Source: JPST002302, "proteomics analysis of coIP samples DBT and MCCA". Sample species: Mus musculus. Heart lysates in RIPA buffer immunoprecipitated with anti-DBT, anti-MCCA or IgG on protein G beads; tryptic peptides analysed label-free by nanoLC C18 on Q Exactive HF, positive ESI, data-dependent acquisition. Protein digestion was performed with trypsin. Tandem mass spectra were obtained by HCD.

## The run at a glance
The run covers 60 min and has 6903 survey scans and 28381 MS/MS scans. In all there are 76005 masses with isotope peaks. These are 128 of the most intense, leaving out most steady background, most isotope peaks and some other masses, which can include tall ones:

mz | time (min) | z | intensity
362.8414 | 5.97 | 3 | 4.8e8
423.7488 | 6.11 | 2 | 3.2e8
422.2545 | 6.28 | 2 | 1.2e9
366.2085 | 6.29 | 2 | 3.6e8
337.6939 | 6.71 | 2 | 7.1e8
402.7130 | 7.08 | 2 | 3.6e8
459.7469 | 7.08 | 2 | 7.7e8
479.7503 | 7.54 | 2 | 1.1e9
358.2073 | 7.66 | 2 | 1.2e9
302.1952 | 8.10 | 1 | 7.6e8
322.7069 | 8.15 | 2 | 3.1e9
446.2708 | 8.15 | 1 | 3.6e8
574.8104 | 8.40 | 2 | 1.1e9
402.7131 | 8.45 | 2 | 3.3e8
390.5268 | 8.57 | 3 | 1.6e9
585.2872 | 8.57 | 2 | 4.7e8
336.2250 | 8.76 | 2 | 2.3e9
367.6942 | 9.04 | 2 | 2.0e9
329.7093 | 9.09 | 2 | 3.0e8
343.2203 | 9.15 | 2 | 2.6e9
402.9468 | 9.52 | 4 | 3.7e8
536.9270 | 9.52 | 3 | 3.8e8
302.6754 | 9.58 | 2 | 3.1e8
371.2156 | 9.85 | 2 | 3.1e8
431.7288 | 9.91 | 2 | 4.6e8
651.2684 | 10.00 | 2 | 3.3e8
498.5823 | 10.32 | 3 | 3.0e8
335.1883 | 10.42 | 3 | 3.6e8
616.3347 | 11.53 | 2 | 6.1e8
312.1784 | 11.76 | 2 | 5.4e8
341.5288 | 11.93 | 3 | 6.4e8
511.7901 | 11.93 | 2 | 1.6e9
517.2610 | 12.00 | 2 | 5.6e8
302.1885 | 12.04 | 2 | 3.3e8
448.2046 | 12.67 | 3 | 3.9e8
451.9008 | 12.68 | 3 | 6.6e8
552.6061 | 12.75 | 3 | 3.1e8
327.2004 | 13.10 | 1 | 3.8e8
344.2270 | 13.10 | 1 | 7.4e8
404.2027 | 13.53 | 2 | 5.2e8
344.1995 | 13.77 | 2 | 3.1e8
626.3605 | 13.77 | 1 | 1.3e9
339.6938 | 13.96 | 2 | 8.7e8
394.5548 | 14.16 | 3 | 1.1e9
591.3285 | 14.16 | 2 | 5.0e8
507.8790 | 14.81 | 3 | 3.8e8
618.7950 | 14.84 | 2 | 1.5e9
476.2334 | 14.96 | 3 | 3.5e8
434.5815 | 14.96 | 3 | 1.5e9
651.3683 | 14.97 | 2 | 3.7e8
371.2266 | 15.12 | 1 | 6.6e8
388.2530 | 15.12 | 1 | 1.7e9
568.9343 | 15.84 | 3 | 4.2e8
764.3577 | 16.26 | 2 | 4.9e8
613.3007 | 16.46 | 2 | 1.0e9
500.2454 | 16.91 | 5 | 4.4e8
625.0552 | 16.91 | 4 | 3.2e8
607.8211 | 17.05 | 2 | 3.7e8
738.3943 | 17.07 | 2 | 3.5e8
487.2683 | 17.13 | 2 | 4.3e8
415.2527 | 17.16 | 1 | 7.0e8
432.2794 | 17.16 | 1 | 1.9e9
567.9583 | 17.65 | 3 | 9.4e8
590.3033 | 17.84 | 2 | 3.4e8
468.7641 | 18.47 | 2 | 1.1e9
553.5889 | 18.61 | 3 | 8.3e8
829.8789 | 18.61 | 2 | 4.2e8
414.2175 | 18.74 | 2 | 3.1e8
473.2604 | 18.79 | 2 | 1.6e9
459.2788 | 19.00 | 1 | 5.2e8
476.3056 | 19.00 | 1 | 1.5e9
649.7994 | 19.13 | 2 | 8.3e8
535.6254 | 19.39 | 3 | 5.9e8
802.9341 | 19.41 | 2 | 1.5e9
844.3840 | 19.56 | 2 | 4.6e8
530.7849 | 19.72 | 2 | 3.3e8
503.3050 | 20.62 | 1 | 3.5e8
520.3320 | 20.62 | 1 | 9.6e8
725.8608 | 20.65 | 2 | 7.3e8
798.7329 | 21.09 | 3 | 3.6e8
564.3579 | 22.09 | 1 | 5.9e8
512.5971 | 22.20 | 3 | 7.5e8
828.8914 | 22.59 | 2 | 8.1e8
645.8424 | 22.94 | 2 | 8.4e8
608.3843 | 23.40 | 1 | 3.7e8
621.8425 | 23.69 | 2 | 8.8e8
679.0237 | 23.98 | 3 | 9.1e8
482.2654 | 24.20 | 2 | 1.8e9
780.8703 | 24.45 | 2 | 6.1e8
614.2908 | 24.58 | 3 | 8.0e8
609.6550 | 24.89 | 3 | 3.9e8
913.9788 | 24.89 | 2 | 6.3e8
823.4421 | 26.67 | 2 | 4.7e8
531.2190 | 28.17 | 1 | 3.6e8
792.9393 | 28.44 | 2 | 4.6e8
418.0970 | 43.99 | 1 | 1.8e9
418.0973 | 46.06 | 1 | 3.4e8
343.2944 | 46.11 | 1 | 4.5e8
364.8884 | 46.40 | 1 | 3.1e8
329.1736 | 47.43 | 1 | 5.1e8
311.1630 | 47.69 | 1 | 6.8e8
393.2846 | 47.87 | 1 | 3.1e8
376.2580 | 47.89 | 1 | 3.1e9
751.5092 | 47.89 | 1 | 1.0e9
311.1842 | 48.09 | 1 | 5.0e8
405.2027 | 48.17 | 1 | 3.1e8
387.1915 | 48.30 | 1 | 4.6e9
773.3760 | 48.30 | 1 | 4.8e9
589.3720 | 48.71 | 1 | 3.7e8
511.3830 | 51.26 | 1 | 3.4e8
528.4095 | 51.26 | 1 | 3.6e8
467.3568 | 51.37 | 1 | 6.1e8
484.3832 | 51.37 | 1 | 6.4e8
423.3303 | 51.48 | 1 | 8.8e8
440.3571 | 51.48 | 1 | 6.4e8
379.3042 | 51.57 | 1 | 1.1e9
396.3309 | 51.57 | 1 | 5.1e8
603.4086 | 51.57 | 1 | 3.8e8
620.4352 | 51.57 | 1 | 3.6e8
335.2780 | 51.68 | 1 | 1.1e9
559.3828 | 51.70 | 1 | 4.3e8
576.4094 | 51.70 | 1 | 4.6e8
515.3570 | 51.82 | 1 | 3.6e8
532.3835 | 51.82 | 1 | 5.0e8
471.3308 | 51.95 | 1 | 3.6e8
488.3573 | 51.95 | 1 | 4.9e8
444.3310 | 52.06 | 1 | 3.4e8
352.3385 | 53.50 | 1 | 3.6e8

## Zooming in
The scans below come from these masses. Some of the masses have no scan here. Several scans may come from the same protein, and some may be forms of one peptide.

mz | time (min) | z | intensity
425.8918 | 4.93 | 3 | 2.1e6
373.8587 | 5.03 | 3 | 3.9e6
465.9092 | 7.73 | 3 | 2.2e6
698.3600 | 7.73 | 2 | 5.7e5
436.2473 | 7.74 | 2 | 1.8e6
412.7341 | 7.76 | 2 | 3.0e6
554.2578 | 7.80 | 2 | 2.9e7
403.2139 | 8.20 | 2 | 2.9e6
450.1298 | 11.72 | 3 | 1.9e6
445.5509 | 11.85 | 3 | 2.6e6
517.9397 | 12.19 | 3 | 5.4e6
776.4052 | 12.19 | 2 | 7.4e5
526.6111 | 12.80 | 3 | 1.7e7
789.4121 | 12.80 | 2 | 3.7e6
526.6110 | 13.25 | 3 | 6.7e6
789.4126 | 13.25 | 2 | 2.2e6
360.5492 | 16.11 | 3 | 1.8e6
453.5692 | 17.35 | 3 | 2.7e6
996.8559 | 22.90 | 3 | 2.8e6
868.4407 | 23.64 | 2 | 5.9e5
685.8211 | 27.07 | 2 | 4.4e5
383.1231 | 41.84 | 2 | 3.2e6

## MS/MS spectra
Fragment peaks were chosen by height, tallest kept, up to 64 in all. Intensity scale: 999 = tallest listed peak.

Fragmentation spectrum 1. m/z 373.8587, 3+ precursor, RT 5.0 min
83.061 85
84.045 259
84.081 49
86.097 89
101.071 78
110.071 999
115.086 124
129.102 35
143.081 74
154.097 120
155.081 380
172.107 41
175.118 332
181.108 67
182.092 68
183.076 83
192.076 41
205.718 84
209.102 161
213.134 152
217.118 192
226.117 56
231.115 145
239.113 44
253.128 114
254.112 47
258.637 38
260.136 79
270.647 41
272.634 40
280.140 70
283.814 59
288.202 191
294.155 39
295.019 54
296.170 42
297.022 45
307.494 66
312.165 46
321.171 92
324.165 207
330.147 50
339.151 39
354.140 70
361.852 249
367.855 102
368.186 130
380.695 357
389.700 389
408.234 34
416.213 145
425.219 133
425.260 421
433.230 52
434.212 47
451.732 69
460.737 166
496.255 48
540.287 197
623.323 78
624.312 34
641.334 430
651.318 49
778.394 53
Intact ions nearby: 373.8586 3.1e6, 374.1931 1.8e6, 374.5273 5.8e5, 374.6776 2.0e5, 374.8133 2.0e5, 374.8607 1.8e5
Candidate sequences: {"QAAAHTDHLR": "99%"}
Source protein: MICOS complex subunit Mic60 (Immt, Q8CAQ8)
Assigned peaks: immonium Q-NH3 (84.045), immonium L/I (86.097), a(1) (101.071), immonium H (110.071), internal AA-CO (115.086), internal AA (143.081), a(2) (172.107), y(1) (175.118), internal AH-CO (181.108), b(2)-H2O (182.092), b(2)-NH3 (183.076), internal AH (209.102), y(3)^2 (213.134), b(5)-H2O^2 (231.115), internal HT (239.113), b(3)-H2O (253.128), b(3)-NH3 (254.112), y(4)^2 (270.647), internal AAH (280.140), y(7)^3 (283.814), y(2) (288.202), y(8)^3 (307.494), y(5)-H2O^2 (312.165), y(5)^2 (321.171), b(4)-H2O (324.165), b(7)-H2O^2 (339.151), internal HTD (354.140), precursor-H2O^3 (367.855), precursor-NH3^3 (368.186), y(6)-H2O^2 (380.695), y(6)^2 (389.700), y(3)-NH3 (408.234), y(7)-H2O^2 (416.213), y(7)^2 (425.219), y(3) (425.260), y(8)-H2O^2 (451.732), y(8)^2 (460.737), y(9)^2 (496.255), y(4) (540.287), y(5)-H2O (623.323), y(5)-NH3 (624.312), y(5) (641.334), y(6) (778.394)

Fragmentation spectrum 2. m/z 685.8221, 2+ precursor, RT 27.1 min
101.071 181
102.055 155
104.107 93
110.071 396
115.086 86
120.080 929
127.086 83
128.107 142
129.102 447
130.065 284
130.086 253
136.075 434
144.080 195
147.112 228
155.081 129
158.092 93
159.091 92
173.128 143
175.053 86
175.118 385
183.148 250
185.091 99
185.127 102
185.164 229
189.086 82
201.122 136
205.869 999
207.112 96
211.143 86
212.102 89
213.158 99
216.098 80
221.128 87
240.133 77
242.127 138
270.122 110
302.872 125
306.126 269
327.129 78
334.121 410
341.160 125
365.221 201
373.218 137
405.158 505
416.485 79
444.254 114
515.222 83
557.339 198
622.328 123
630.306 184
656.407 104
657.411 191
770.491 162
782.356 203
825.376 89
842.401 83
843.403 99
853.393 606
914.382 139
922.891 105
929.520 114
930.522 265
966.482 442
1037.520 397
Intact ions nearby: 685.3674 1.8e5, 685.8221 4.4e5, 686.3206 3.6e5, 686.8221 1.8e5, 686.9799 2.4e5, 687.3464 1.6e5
Candidate sequences: {"M(+15.99)WAIAC(+57.02)FATQR": "98%"}
Source protein: Protein argonaute-3 (Ago3, Q8CJF9)
Assigned peaks: immonium Q (101.071), immonium F (120.080), y(1)-NH3 (158.092), immonium W (159.091), y(1) (175.118), b(2)-CH4SO (270.122), a(2) (306.126), b(2) (334.121), b(3)-CH4SO (341.160), b(3) (405.158), y(5) (622.328), y(6) (782.356), y(7) (853.393), y(8) (966.482), y(9) (1037.520)
Probably co-isolated: GDGPIC(+57.02)LVLAPTR (2+), giving b(4) (327.129), y(3) (373.218), y(4) (444.254), y(5) (557.339), y(6) (656.407), y(8) (929.520)

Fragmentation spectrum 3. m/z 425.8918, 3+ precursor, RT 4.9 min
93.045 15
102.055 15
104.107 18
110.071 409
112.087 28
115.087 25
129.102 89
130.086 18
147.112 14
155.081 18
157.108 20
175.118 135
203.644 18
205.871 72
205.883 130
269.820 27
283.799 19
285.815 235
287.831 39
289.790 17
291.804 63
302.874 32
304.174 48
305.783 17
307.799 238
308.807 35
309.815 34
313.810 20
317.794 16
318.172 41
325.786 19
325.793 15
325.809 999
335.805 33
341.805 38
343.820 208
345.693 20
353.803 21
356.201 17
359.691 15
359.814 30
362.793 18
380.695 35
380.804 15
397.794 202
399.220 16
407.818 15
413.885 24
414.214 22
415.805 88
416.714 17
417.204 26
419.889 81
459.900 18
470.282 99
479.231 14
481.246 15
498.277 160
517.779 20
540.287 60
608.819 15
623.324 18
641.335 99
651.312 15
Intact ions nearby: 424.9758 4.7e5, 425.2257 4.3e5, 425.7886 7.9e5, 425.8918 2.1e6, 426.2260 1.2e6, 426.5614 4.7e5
Compared with scan 1, this peptide measures about 156.10 Da heavier. The peaks in common include that scan's y(1), y(4) and y(5).
Candidate sequences: {"RQAAAHTDHLR": "95%"}
Source protein: MICOS complex subunit Mic60 (Immt, Q8CAQ8)
Assigned peaks: immonium H (110.071), immonium R-NH3 (112.087), y(1)-H2O (157.108), y(1) (175.118), b(6)^2 (318.172), b(3) (356.201), b(7)-H2O^2 (359.691), y(6)-H2O^2 (380.695), b(8)-H2O^2 (417.204), precursor-H2O^3 (419.889), a(5) (470.282), b(5)-NH3 (481.246), b(5) (498.277), y(4) (540.287), y(5)-H2O (623.324), y(5) (641.335)

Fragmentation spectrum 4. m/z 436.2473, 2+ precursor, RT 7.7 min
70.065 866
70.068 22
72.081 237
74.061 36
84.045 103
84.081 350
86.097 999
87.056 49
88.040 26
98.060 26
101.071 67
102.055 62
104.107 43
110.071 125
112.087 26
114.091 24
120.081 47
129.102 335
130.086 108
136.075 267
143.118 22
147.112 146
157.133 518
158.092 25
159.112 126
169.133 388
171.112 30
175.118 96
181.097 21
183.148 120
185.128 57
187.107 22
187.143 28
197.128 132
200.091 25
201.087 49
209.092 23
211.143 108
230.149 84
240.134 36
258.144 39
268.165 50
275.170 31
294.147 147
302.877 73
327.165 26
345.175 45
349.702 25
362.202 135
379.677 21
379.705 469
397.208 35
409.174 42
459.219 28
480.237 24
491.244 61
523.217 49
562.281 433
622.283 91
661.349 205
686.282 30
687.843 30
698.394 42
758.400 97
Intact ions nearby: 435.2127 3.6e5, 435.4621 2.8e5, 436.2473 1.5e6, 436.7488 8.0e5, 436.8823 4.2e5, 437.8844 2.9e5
Candidate sequences: {"LPVAQ(+0.98)SQK": "99%"}
Source protein: MICOS complex subunit Mic60 (Immt, Q8CAQ8)
Assigned peaks: immonium P (70.065), immonium V (72.081), immonium Q-NH3 (84.045), immonium K-NH3 (84.081), immonium L/I (86.097), immonium Q (101.071), y(1)-H2O (129.102), y(1)-NH3 (130.086), internal VA-CO (143.118), y(1) (147.112), internal PV-CO (169.133), internal VA (171.112), a(2) (183.148), internal PV (197.128), internal AQ(+0.98) (201.087), b(2) (211.143), y(2)-NH3 (258.144), internal PVA (268.165), y(2) (275.170), y(3)-NH3 (345.175), y(3) (362.202), y(7)^2 (379.705), internal PVAQ(+0.98) (397.208), y(4) (491.244), y(5) (562.281), y(6) (661.349), y(7) (758.400)

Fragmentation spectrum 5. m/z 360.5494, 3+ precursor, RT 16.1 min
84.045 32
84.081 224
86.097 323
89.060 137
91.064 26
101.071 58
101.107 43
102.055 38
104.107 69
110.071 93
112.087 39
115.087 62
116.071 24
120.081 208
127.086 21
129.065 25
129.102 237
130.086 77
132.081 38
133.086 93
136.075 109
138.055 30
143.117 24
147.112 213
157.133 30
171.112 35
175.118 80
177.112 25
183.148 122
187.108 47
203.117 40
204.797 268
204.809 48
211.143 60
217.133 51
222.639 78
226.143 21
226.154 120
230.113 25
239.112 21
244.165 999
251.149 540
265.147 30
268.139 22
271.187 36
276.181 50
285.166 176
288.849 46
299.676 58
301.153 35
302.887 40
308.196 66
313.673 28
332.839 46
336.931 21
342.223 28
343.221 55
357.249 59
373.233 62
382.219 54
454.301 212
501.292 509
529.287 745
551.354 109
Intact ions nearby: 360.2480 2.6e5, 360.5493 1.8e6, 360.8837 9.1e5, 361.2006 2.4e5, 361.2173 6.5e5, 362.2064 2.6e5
Candidate sequences: {"GARPFPPLPK": "99%"}
Source protein: Myosin light chain kinase 3 (Mylk3, Q3UIZ8)
Assigned peaks: immonium K-NH3 (84.081), immonium L/I (86.097), a(2) (101.071), immonium K (101.107), immonium R-NH3 (112.087), immonium F (120.081), b(2) (129.065), y(1)-H2O (129.102), y(1)-NH3 (130.086), y(1) (147.112), internal PL-CO (183.148), internal PL (211.143), y(2)-H2O (226.154), y(2) (244.165), b(5)^2 (265.147), b(3)-NH3 (268.139), y(5)^2 (276.181), b(3) (285.166), internal PPL (308.196), b(6)^2 (313.673), y(3) (357.249), b(4) (382.219), y(4) (454.301), a(5) (501.292), b(5) (529.287), y(5) (551.354)

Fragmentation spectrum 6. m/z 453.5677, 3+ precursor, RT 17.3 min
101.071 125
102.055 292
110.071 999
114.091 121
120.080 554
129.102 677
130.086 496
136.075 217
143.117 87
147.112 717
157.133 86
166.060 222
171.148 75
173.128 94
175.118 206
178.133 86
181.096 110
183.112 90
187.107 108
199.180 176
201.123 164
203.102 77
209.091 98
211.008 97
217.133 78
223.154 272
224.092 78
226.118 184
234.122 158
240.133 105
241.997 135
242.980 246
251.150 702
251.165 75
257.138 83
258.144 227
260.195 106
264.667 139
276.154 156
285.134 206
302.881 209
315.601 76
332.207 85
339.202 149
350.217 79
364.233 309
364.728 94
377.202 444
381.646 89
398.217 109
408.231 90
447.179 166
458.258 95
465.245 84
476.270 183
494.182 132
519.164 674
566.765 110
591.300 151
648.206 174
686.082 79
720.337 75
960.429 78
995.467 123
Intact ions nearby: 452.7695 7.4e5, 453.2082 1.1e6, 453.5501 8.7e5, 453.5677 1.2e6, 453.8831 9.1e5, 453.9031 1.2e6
Candidate sequences: {"LLHFQEDVTEK": "99%"}
Source protein: Myosin light chain kinase 3 (Mylk3, Q3UIZ8)
Assigned peaks: immonium Q (101.071), immonium E (102.055), immonium H (110.071), immonium F (120.080), y(1)-H2O (129.102), y(1)-NH3 (130.086), y(1) (147.112), a(2) (199.180), y(2)-H2O (258.144), y(2) (276.154), b(3) (364.233), y(3) (377.202), internal LHF (398.217), y(4)-H2O (458.258), y(4) (476.270), y(9)^2 (566.765), y(5) (591.300), y(6) (720.337), y(8) (995.467)

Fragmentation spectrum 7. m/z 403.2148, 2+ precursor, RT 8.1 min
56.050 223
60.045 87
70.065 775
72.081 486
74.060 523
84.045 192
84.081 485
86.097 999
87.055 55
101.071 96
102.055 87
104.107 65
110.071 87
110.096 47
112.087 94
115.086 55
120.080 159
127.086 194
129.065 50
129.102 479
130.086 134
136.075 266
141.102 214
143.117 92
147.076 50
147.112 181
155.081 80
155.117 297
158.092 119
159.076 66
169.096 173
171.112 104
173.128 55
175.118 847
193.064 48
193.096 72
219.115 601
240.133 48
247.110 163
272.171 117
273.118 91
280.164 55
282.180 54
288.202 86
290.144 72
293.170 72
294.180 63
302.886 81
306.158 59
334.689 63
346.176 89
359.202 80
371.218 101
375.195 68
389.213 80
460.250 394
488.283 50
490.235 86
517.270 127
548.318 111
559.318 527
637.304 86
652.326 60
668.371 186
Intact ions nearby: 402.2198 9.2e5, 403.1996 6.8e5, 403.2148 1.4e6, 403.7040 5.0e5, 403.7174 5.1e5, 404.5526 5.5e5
Candidate sequences: {"M(+15.99)VVAVDR": "99%"}
Source protein: Myosin light chain kinase 3 (Mylk3, Q3UIZ8)
Assigned peaks: immonium V (72.081), immonium R-NH3 (112.087), y(1)-NH3 (158.092), y(1) (175.118), a(2) (219.115), b(2) (247.110), y(2)-NH3 (273.118), y(5)^2 (280.164), b(3)-CH4SO (282.180), y(2) (290.144), b(3) (346.176), precursor-CH4SO^2 (371.218), y(3) (389.213), y(4) (460.250), y(5) (559.318)

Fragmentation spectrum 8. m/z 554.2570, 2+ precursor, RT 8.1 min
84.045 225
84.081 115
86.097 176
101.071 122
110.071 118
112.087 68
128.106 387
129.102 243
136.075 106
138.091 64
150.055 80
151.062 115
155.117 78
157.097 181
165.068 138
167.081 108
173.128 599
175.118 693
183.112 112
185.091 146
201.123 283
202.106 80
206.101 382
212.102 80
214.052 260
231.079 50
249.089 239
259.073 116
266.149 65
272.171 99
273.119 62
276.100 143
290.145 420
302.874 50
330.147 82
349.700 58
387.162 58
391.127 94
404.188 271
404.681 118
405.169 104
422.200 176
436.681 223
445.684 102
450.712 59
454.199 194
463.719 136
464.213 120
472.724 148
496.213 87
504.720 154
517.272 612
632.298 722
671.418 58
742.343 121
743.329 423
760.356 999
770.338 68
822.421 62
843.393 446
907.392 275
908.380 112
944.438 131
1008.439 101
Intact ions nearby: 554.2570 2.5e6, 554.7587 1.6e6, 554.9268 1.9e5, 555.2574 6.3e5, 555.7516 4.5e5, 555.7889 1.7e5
Candidate sequences: {"VTM(+15.99)QN(+0.98)LNN(+0.98)R": "95%"}
Source protein: Keratin, type I cytoskeletal 28 (Krt28, A6BLY7) (or a close relative), a common contaminant
Assigned peaks: immonium Q-NH3 (84.045), immonium L/I (86.097), immonium Q (101.071), immonium R-NH3 (112.087), a(2) (173.128), y(1) (175.118), b(2)-H2O (183.112), b(2) (201.123), internal TM(+15.99)-H2O (231.079), internal TM(+15.99) (249.089), y(2)-NH3 (273.119), internal M(+15.99)Q (276.100), y(2) (290.145), b(3)-H2O (330.147), y(3)-NH3 (387.162), internal M(+15.99)QN(+0.98) (391.127), y(3) (404.188), y(7)-CH4SO^2 (422.200), y(7)-NH3^2 (445.684), y(7)^2 (454.199), y(8)-CH4SO^2 (472.724), y(8)-NH3^2 (496.213), y(8)^2 (504.720), y(4) (517.272), y(5) (632.298), y(6)-NH3 (743.329), y(6) (760.356), y(7)-CH4SO (843.393), y(7) (907.392), y(8)-CH4SO (944.438), y(8) (1008.439)

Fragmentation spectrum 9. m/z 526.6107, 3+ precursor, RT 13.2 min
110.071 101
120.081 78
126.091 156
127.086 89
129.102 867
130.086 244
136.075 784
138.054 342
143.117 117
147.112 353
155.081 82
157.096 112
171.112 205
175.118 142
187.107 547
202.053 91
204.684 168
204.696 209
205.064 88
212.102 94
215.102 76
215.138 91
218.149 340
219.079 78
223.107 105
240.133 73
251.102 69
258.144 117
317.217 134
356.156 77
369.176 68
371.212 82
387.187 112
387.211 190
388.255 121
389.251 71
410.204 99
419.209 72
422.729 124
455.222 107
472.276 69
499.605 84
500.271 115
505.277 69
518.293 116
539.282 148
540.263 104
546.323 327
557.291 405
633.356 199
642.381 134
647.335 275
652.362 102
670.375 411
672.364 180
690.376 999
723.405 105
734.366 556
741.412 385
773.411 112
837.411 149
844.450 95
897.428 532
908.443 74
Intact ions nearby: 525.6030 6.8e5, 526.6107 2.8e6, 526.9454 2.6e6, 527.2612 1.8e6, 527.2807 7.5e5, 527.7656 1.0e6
Candidate sequences: {"(+42.01)-KSEIGIAM(+15.99)GSGTAVAK": "99%"}
Source protein: Sarcoplasmic/endoplasmic reticulum calcium ATPase 2 (Atp2a2, O55143)
Assigned peaks: y(1)-H2O (129.102), y(1)-NH3 (130.086), a(1) (143.117), y(1) (147.112), b(1) (171.112), internal M(+15.99)G (205.064), y(2) (218.149), internal AM(+15.99) (219.079), b(2)-H2O (240.133), b(2) (258.144), y(3) (317.217), b(3)-H2O (369.176), b(7)^2 (371.212), b(3) (387.187), y(9)-CH4SO^2 (387.211), y(4) (388.255), y(9)-H2O^2 (410.204), y(9)^2 (419.209), y(5)-NH3 (472.276), b(4) (500.271), precursor-CH4SO^3 (505.277), b(5)-H2O (539.282), b(5)-NH3 (540.263), y(6) (546.323), b(5) (557.291), y(7) (633.356), a(6) (642.381), b(6)-H2O (652.362), b(6) (670.375), y(8)-H2O (672.364), y(8) (690.376), b(7)-H2O (723.405), b(7) (741.412), y(9)-CH4SO (773.411), y(9) (837.411), y(10)-CH4SO (844.450), y(10) (908.443)

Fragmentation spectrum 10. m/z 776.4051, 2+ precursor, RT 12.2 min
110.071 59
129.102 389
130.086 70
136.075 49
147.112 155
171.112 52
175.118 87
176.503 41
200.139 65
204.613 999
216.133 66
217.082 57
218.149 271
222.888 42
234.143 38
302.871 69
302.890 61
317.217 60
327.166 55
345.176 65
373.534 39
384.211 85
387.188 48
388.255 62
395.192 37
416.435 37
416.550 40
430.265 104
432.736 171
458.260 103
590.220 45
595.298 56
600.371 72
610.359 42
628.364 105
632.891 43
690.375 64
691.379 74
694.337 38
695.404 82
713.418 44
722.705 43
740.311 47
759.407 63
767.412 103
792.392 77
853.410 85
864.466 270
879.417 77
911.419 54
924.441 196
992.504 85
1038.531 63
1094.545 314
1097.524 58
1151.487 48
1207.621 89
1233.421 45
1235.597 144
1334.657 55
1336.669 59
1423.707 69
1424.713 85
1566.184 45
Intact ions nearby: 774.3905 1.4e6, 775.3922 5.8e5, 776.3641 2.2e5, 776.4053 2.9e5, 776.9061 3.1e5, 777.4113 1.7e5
Against scan 9, the neutral mass is about 26.01 Da lighter. The peaks in common include that scan's y(1), y(2), y(3), y(4) and y(8).
Candidate sequences: {"KSEIGIAM(+31.99)GSGTAVAK": "90%"}
Source protein: Sarcoplasmic/endoplasmic reticulum calcium ATPase 2 (Atp2a2, O55143)
Assigned peaks: y(1)-H2O (129.102), y(1)-NH3 (130.086), y(1) (147.112), y(2)-H2O (200.139), b(2) (216.133), y(2) (218.149), y(3) (317.217), b(3)-H2O (327.166), b(3) (345.176), internal SEIG (387.188), y(4) (388.255), a(4) (430.265), b(4) (458.260), a(6) (600.371), b(6)-H2O (610.359), b(6) (628.364), y(8) (690.375), b(15)-H2O^2 (694.337), y(9) (853.410), y(10) (924.441), y(12) (1094.545), y(13) (1207.621), b(13) (1235.597), b(14) (1334.657), y(14) (1336.669), y(15) (1423.707), y(15) iso1 (1424.713)

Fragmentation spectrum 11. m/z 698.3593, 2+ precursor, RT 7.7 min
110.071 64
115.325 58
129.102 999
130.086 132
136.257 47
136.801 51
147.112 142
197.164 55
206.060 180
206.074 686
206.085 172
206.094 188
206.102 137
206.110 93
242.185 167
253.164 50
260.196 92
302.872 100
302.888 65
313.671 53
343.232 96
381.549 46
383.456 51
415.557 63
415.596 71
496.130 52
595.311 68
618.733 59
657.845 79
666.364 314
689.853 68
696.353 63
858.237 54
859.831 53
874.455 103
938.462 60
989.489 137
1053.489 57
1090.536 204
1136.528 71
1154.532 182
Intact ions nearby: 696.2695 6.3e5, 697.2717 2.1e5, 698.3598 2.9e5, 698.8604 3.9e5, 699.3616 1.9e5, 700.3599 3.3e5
Candidate sequences: {"KLTDNQTSTM(+15.99)IK": "99%"}
Source protein: Protein argonaute-3 (Ago3, Q8CJF9) (or a close relative)
Assigned peaks: y(1)-H2O (129.102), y(1)-NH3 (130.086), y(1) (147.112), b(2) (242.185), y(2) (260.196), b(3) (343.232), y(5) (595.311), precursor-CH4SO^2 (666.364), precursor-NH3^2 (689.853), y(6) (696.353), y(8)-CH4SO (874.455), y(8) (938.462), b(9) (989.489), y(9) (1053.489), y(10)-CH4SO (1090.536), b(10) (1136.528), y(10) (1154.532)

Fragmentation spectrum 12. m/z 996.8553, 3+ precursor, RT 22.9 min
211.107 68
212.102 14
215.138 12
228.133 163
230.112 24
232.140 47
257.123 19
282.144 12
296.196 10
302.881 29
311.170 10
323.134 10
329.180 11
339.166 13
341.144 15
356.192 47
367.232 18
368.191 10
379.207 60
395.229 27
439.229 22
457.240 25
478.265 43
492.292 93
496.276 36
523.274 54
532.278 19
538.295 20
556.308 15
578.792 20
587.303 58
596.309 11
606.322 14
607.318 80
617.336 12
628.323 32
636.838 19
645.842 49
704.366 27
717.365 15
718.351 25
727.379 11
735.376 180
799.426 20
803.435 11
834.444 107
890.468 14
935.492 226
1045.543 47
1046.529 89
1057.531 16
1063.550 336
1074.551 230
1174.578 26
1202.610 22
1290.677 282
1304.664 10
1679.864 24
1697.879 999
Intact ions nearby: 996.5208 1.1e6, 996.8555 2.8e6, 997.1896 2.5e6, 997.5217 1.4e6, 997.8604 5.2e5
Candidate sequences: {"VSHSVAWAVGEN(+0.98)GIPLIPPLSQQN(+0.98)IGFR": "45%"}
Source protein: Coiled-coil and C2 domain-containing protein 2A (Cc2d2a, Q8CFW7), if the peptide is right
Assigned peaks: internal AVG (228.133), internal LSQ-H2O (311.170), internal LSQ (329.180), y(6)^2 (368.191), y(3) (379.207), internal PPLS (395.229), internal LSQQ (457.240), y(4) (492.292), y(9)-H2O^2 (523.274), y(9)^2 (532.278), y(5) (607.318), y(6)-NH3 (718.351), y(6) (735.376), y(9)-H2O (1045.543), y(9)-NH3 (1046.529), y(9) (1063.550)

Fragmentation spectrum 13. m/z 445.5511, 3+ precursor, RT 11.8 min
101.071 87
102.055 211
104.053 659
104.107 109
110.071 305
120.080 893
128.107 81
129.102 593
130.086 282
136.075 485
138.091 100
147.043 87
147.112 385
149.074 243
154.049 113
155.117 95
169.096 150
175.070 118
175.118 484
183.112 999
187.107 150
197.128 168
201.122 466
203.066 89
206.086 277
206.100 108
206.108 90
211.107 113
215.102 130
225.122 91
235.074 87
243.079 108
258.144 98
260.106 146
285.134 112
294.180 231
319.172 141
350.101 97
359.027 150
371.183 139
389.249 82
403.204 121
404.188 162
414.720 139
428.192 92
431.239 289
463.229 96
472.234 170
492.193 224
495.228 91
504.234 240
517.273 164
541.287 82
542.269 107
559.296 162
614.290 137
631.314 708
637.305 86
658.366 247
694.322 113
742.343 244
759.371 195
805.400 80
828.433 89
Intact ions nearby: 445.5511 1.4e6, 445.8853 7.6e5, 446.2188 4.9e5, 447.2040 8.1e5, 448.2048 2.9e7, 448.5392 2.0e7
Candidate sequences: {"EVVDSM(+15.99)VQHFK": "99%"}
Source protein: Protein argonaute-3 (Ago3, Q8CJF9)
Assigned peaks: immonium Q (101.071), a(1) (102.055), immonium M (104.053), immonium H (110.071), immonium F (120.080), y(1)-H2O (129.102), y(1)-NH3 (130.086), y(1) (147.112), a(2) (201.122), b(2)-H2O (211.107), y(2) (294.180), internal DSM(+15.99) (350.101), y(6)^2 (403.204), y(3) (431.239), y(8)-CH4SO^2 (472.234), y(8)-H2O^2 (495.228), y(8)^2 (504.234), y(4)-H2O (541.287), y(4)-NH3 (542.269), y(4) (559.296), y(5) (658.366), y(6) (805.400), y(7)-CH4SO (828.433)

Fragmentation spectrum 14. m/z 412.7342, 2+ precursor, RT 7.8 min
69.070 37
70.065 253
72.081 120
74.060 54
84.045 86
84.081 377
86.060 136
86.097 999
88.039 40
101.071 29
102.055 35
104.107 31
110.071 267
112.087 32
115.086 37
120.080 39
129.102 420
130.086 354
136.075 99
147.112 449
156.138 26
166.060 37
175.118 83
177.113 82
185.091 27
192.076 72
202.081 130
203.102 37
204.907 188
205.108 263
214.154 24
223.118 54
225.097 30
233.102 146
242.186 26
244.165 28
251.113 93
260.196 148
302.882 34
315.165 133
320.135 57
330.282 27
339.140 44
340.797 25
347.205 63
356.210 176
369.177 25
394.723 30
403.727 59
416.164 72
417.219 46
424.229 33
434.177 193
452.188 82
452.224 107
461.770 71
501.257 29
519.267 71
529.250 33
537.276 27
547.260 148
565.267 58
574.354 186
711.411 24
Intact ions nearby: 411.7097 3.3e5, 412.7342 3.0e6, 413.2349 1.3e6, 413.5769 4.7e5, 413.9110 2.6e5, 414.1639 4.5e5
Candidate sequences: {"(+42.01)-AHSNILK": "90%"}
Source protein: MICOS complex subunit Mic60 (Immt, Q8CAQ8)
Assigned peaks: immonium K-NH3 (84.081), a(1) (86.060), immonium L/I (86.097), immonium H (110.071), y(1)-H2O (129.102), y(1)-NH3 (130.086), y(1) (147.112), internal SN (202.081), a(2) (223.118), internal HS (225.097), b(2)-H2O (233.102), y(2)-H2O (242.186), y(4)^2 (244.165), b(2) (251.113), y(2) (260.196), internal SNI (315.165), b(3)-H2O (320.135), internal HSN (339.140), y(6)-H2O^2 (347.205), y(6)^2 (356.210), precursor-H2O^2 (403.727), b(4)-H2O (434.177), b(4) (452.188), internal HSNI (452.224), a(5) (537.276), b(5)-H2O (547.260), b(5) (565.267), y(5) (574.354), y(6) (711.411)

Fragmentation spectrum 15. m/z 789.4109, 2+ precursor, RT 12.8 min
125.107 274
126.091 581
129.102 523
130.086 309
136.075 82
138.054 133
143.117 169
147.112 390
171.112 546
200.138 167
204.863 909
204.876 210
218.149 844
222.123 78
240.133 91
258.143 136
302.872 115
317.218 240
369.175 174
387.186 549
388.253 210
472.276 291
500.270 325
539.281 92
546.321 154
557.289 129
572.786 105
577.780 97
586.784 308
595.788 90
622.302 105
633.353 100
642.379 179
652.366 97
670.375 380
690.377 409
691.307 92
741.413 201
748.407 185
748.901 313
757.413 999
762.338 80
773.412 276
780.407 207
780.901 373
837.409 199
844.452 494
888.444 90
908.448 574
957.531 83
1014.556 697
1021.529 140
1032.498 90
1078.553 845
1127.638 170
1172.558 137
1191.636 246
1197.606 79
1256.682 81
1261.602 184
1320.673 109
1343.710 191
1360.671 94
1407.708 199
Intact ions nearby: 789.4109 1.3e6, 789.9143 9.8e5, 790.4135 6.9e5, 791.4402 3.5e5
The same neutral mass as scan 9, at another charge and at about the same time. The peaks in common include scan 9's y(2), y(3), y(4), y(6), y(7), y(8), y(9) and y(10).
Candidate sequences: {"(+42.01)-KSEIGIAM(+15.99)GSGTAVAK": "99%"}
Source protein: Sarcoplasmic/endoplasmic reticulum calcium ATPase 2 (Atp2a2, O55143)
Assigned peaks: y(1)-H2O (129.102), y(1)-NH3 (130.086), a(1) (143.117), y(1) (147.112), b(1) (171.112), y(2)-H2O (200.138), y(2) (218.149), b(2)-H2O (240.133), b(2) (258.143), y(3) (317.218), b(3)-H2O (369.175), b(3) (387.186), y(4) (388.253), y(5)-NH3 (472.276), b(4) (500.270), b(5)-H2O (539.281), y(6) (546.321), b(5) (557.289), b(12)-H2O^2 (586.784), b(12)^2 (595.788), b(13)-H2O^2 (622.302), y(7) (633.353), a(6) (642.379), b(6)-H2O (652.366), b(6) (670.375), y(8) (690.377), b(7) (741.413), precursor-CH4SO^2 (757.413), y(9)-CH4SO (773.412), precursor-H2O^2 (780.407), precursor-NH3^2 (780.901), y(9) (837.409), y(10)-CH4SO (844.452), b(8) (888.444), y(10) (908.448), y(11)-CH4SO (957.531), y(12)-CH4SO (1014.556), y(11) (1021.529), b(10) (1032.498), y(12) (1078.553), y(13)-CH4SO (1127.638), b(12)-H2O (1172.558), y(13) (1191.636), b(13)-CH4SO (1197.606), y(14)-CH4SO (1256.682), b(13) (1261.602), y(14) (1320.673), y(15)-CH4SO (1343.710), b(14) (1360.671), y(15) (1407.708)

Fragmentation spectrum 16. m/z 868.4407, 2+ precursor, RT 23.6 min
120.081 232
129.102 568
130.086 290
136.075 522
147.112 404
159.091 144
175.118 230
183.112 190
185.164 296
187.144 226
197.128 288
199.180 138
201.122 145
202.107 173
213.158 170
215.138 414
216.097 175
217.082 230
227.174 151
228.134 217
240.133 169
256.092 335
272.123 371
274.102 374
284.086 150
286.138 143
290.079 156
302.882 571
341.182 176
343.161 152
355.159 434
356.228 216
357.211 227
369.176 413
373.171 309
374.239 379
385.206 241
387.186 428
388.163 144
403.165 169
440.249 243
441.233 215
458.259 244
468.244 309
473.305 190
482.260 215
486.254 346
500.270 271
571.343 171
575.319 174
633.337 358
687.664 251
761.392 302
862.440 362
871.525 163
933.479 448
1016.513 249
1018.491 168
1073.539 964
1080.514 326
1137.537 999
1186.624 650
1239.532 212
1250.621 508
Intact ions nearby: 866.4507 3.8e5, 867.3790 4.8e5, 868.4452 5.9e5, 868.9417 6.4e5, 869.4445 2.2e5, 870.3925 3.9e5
Candidate sequences: {"VGDTLLGM(+15.99)ATQC(+57.02)VQVK": "99%"}
Source protein: Protein argonaute-3 (Ago3, Q8CJF9) (or a close relative)
Assigned peaks: a(2) (129.102), y(1)-NH3 (130.086), y(1) (147.112), internal GDT-H2O (256.092), b(3) (272.123), internal GDT (274.102), b(4)-H2O (355.159), y(3)-H2O (356.228), y(3)-NH3 (357.211), b(4) (373.171), y(3) (374.239), internal GDTL (387.186), internal QC(+57.02)V (388.163), a(5) (458.259), b(5)-H2O (468.244), y(4) (473.305), b(5) (486.254), y(5) (633.337), y(6) (761.392), y(7) (862.440), y(8) (933.479), y(9)-CH4SO (1016.513), y(10)-CH4SO (1073.539), y(9) (1080.514), y(10) (1137.537), y(11)-CH4SO (1186.624), y(11) (1250.621)

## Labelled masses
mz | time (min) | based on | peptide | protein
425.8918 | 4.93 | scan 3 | RQAAAHTDHLR | Immt
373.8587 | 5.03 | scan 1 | QAAAHTDHLR | Immt
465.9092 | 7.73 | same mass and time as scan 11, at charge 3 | KLTDNQTSTM(+15.99)IK | Ago3 (or a close relative)
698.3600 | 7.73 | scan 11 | KLTDNQTSTM(+15.99)IK | Ago3 (or a close relative)
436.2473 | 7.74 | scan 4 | LPVAQ(+0.98)SQK | Immt
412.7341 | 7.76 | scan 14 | (+42.01)-AHSNILK | Immt
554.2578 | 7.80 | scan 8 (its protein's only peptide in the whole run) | VTM(+15.99)QN(+0.98)LNN(+0.98)R | Krt28 (or a close relative), a contaminant (rests on one peptide)
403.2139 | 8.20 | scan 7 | M(+15.99)VVAVDR | Mylk3
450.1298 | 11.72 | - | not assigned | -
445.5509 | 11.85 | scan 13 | EVVDSM(+15.99)VQHFK | Ago3
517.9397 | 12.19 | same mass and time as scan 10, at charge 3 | KSEIGIAM(+31.99)GSGTAVAK | Atp2a2
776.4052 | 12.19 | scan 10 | KSEIGIAM(+31.99)GSGTAVAK | Atp2a2
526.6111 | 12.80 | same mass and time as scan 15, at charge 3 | (+42.01)-KSEIGIAM(+15.99)GSGTAVAK | Atp2a2
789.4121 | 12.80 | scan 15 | (+42.01)-KSEIGIAM(+15.99)GSGTAVAK | Atp2a2
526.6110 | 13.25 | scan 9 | (+42.01)-KSEIGIAM(+15.99)GSGTAVAK | Atp2a2
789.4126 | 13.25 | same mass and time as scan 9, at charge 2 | (+42.01)-KSEIGIAM(+15.99)GSGTAVAK | Atp2a2
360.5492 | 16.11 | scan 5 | GARPFPPLPK | Mylk3
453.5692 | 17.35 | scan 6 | LLHFQEDVTEK | Mylk3
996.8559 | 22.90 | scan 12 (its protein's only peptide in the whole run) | VSHSVAWAVGEN(+0.98)GIPLIPPLSQQN(+0.98)IGFR (only a guess) | Cc2d2a, if the peptide is right (rests on one peptide)
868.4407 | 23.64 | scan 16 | VGDTLLGM(+15.99)ATQC(+57.02)VQVK | Ago3 (or a close relative)
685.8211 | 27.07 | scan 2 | M(+15.99)WAIAC(+57.02)FATQR | Ago3
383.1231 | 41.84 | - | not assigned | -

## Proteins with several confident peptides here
- Scans 1, 3, 4 and 14: 4 peptides of MICOS complex subunit Mic60 (Immt, Q8CAQ8). These scans cover residues 123-130, 250-256 and 484-494 of its 757 residues.
- Scans 2, 11, 13 and 16: 4 peptides of Protein argonaute-3 (Ago3, Q8CJF9). These scans cover residues 65-75, 356-367, 451-461 and 536-551 of its 860 residues. 2 of the peptides could also come from a close relative.
- Scans 5, 6 and 7: 3 peptides of Myosin light chain kinase 3 (Mylk3, Q3UIZ8). These scans cover residues 42-52, 120-126 and 372-381 of its 795 residues.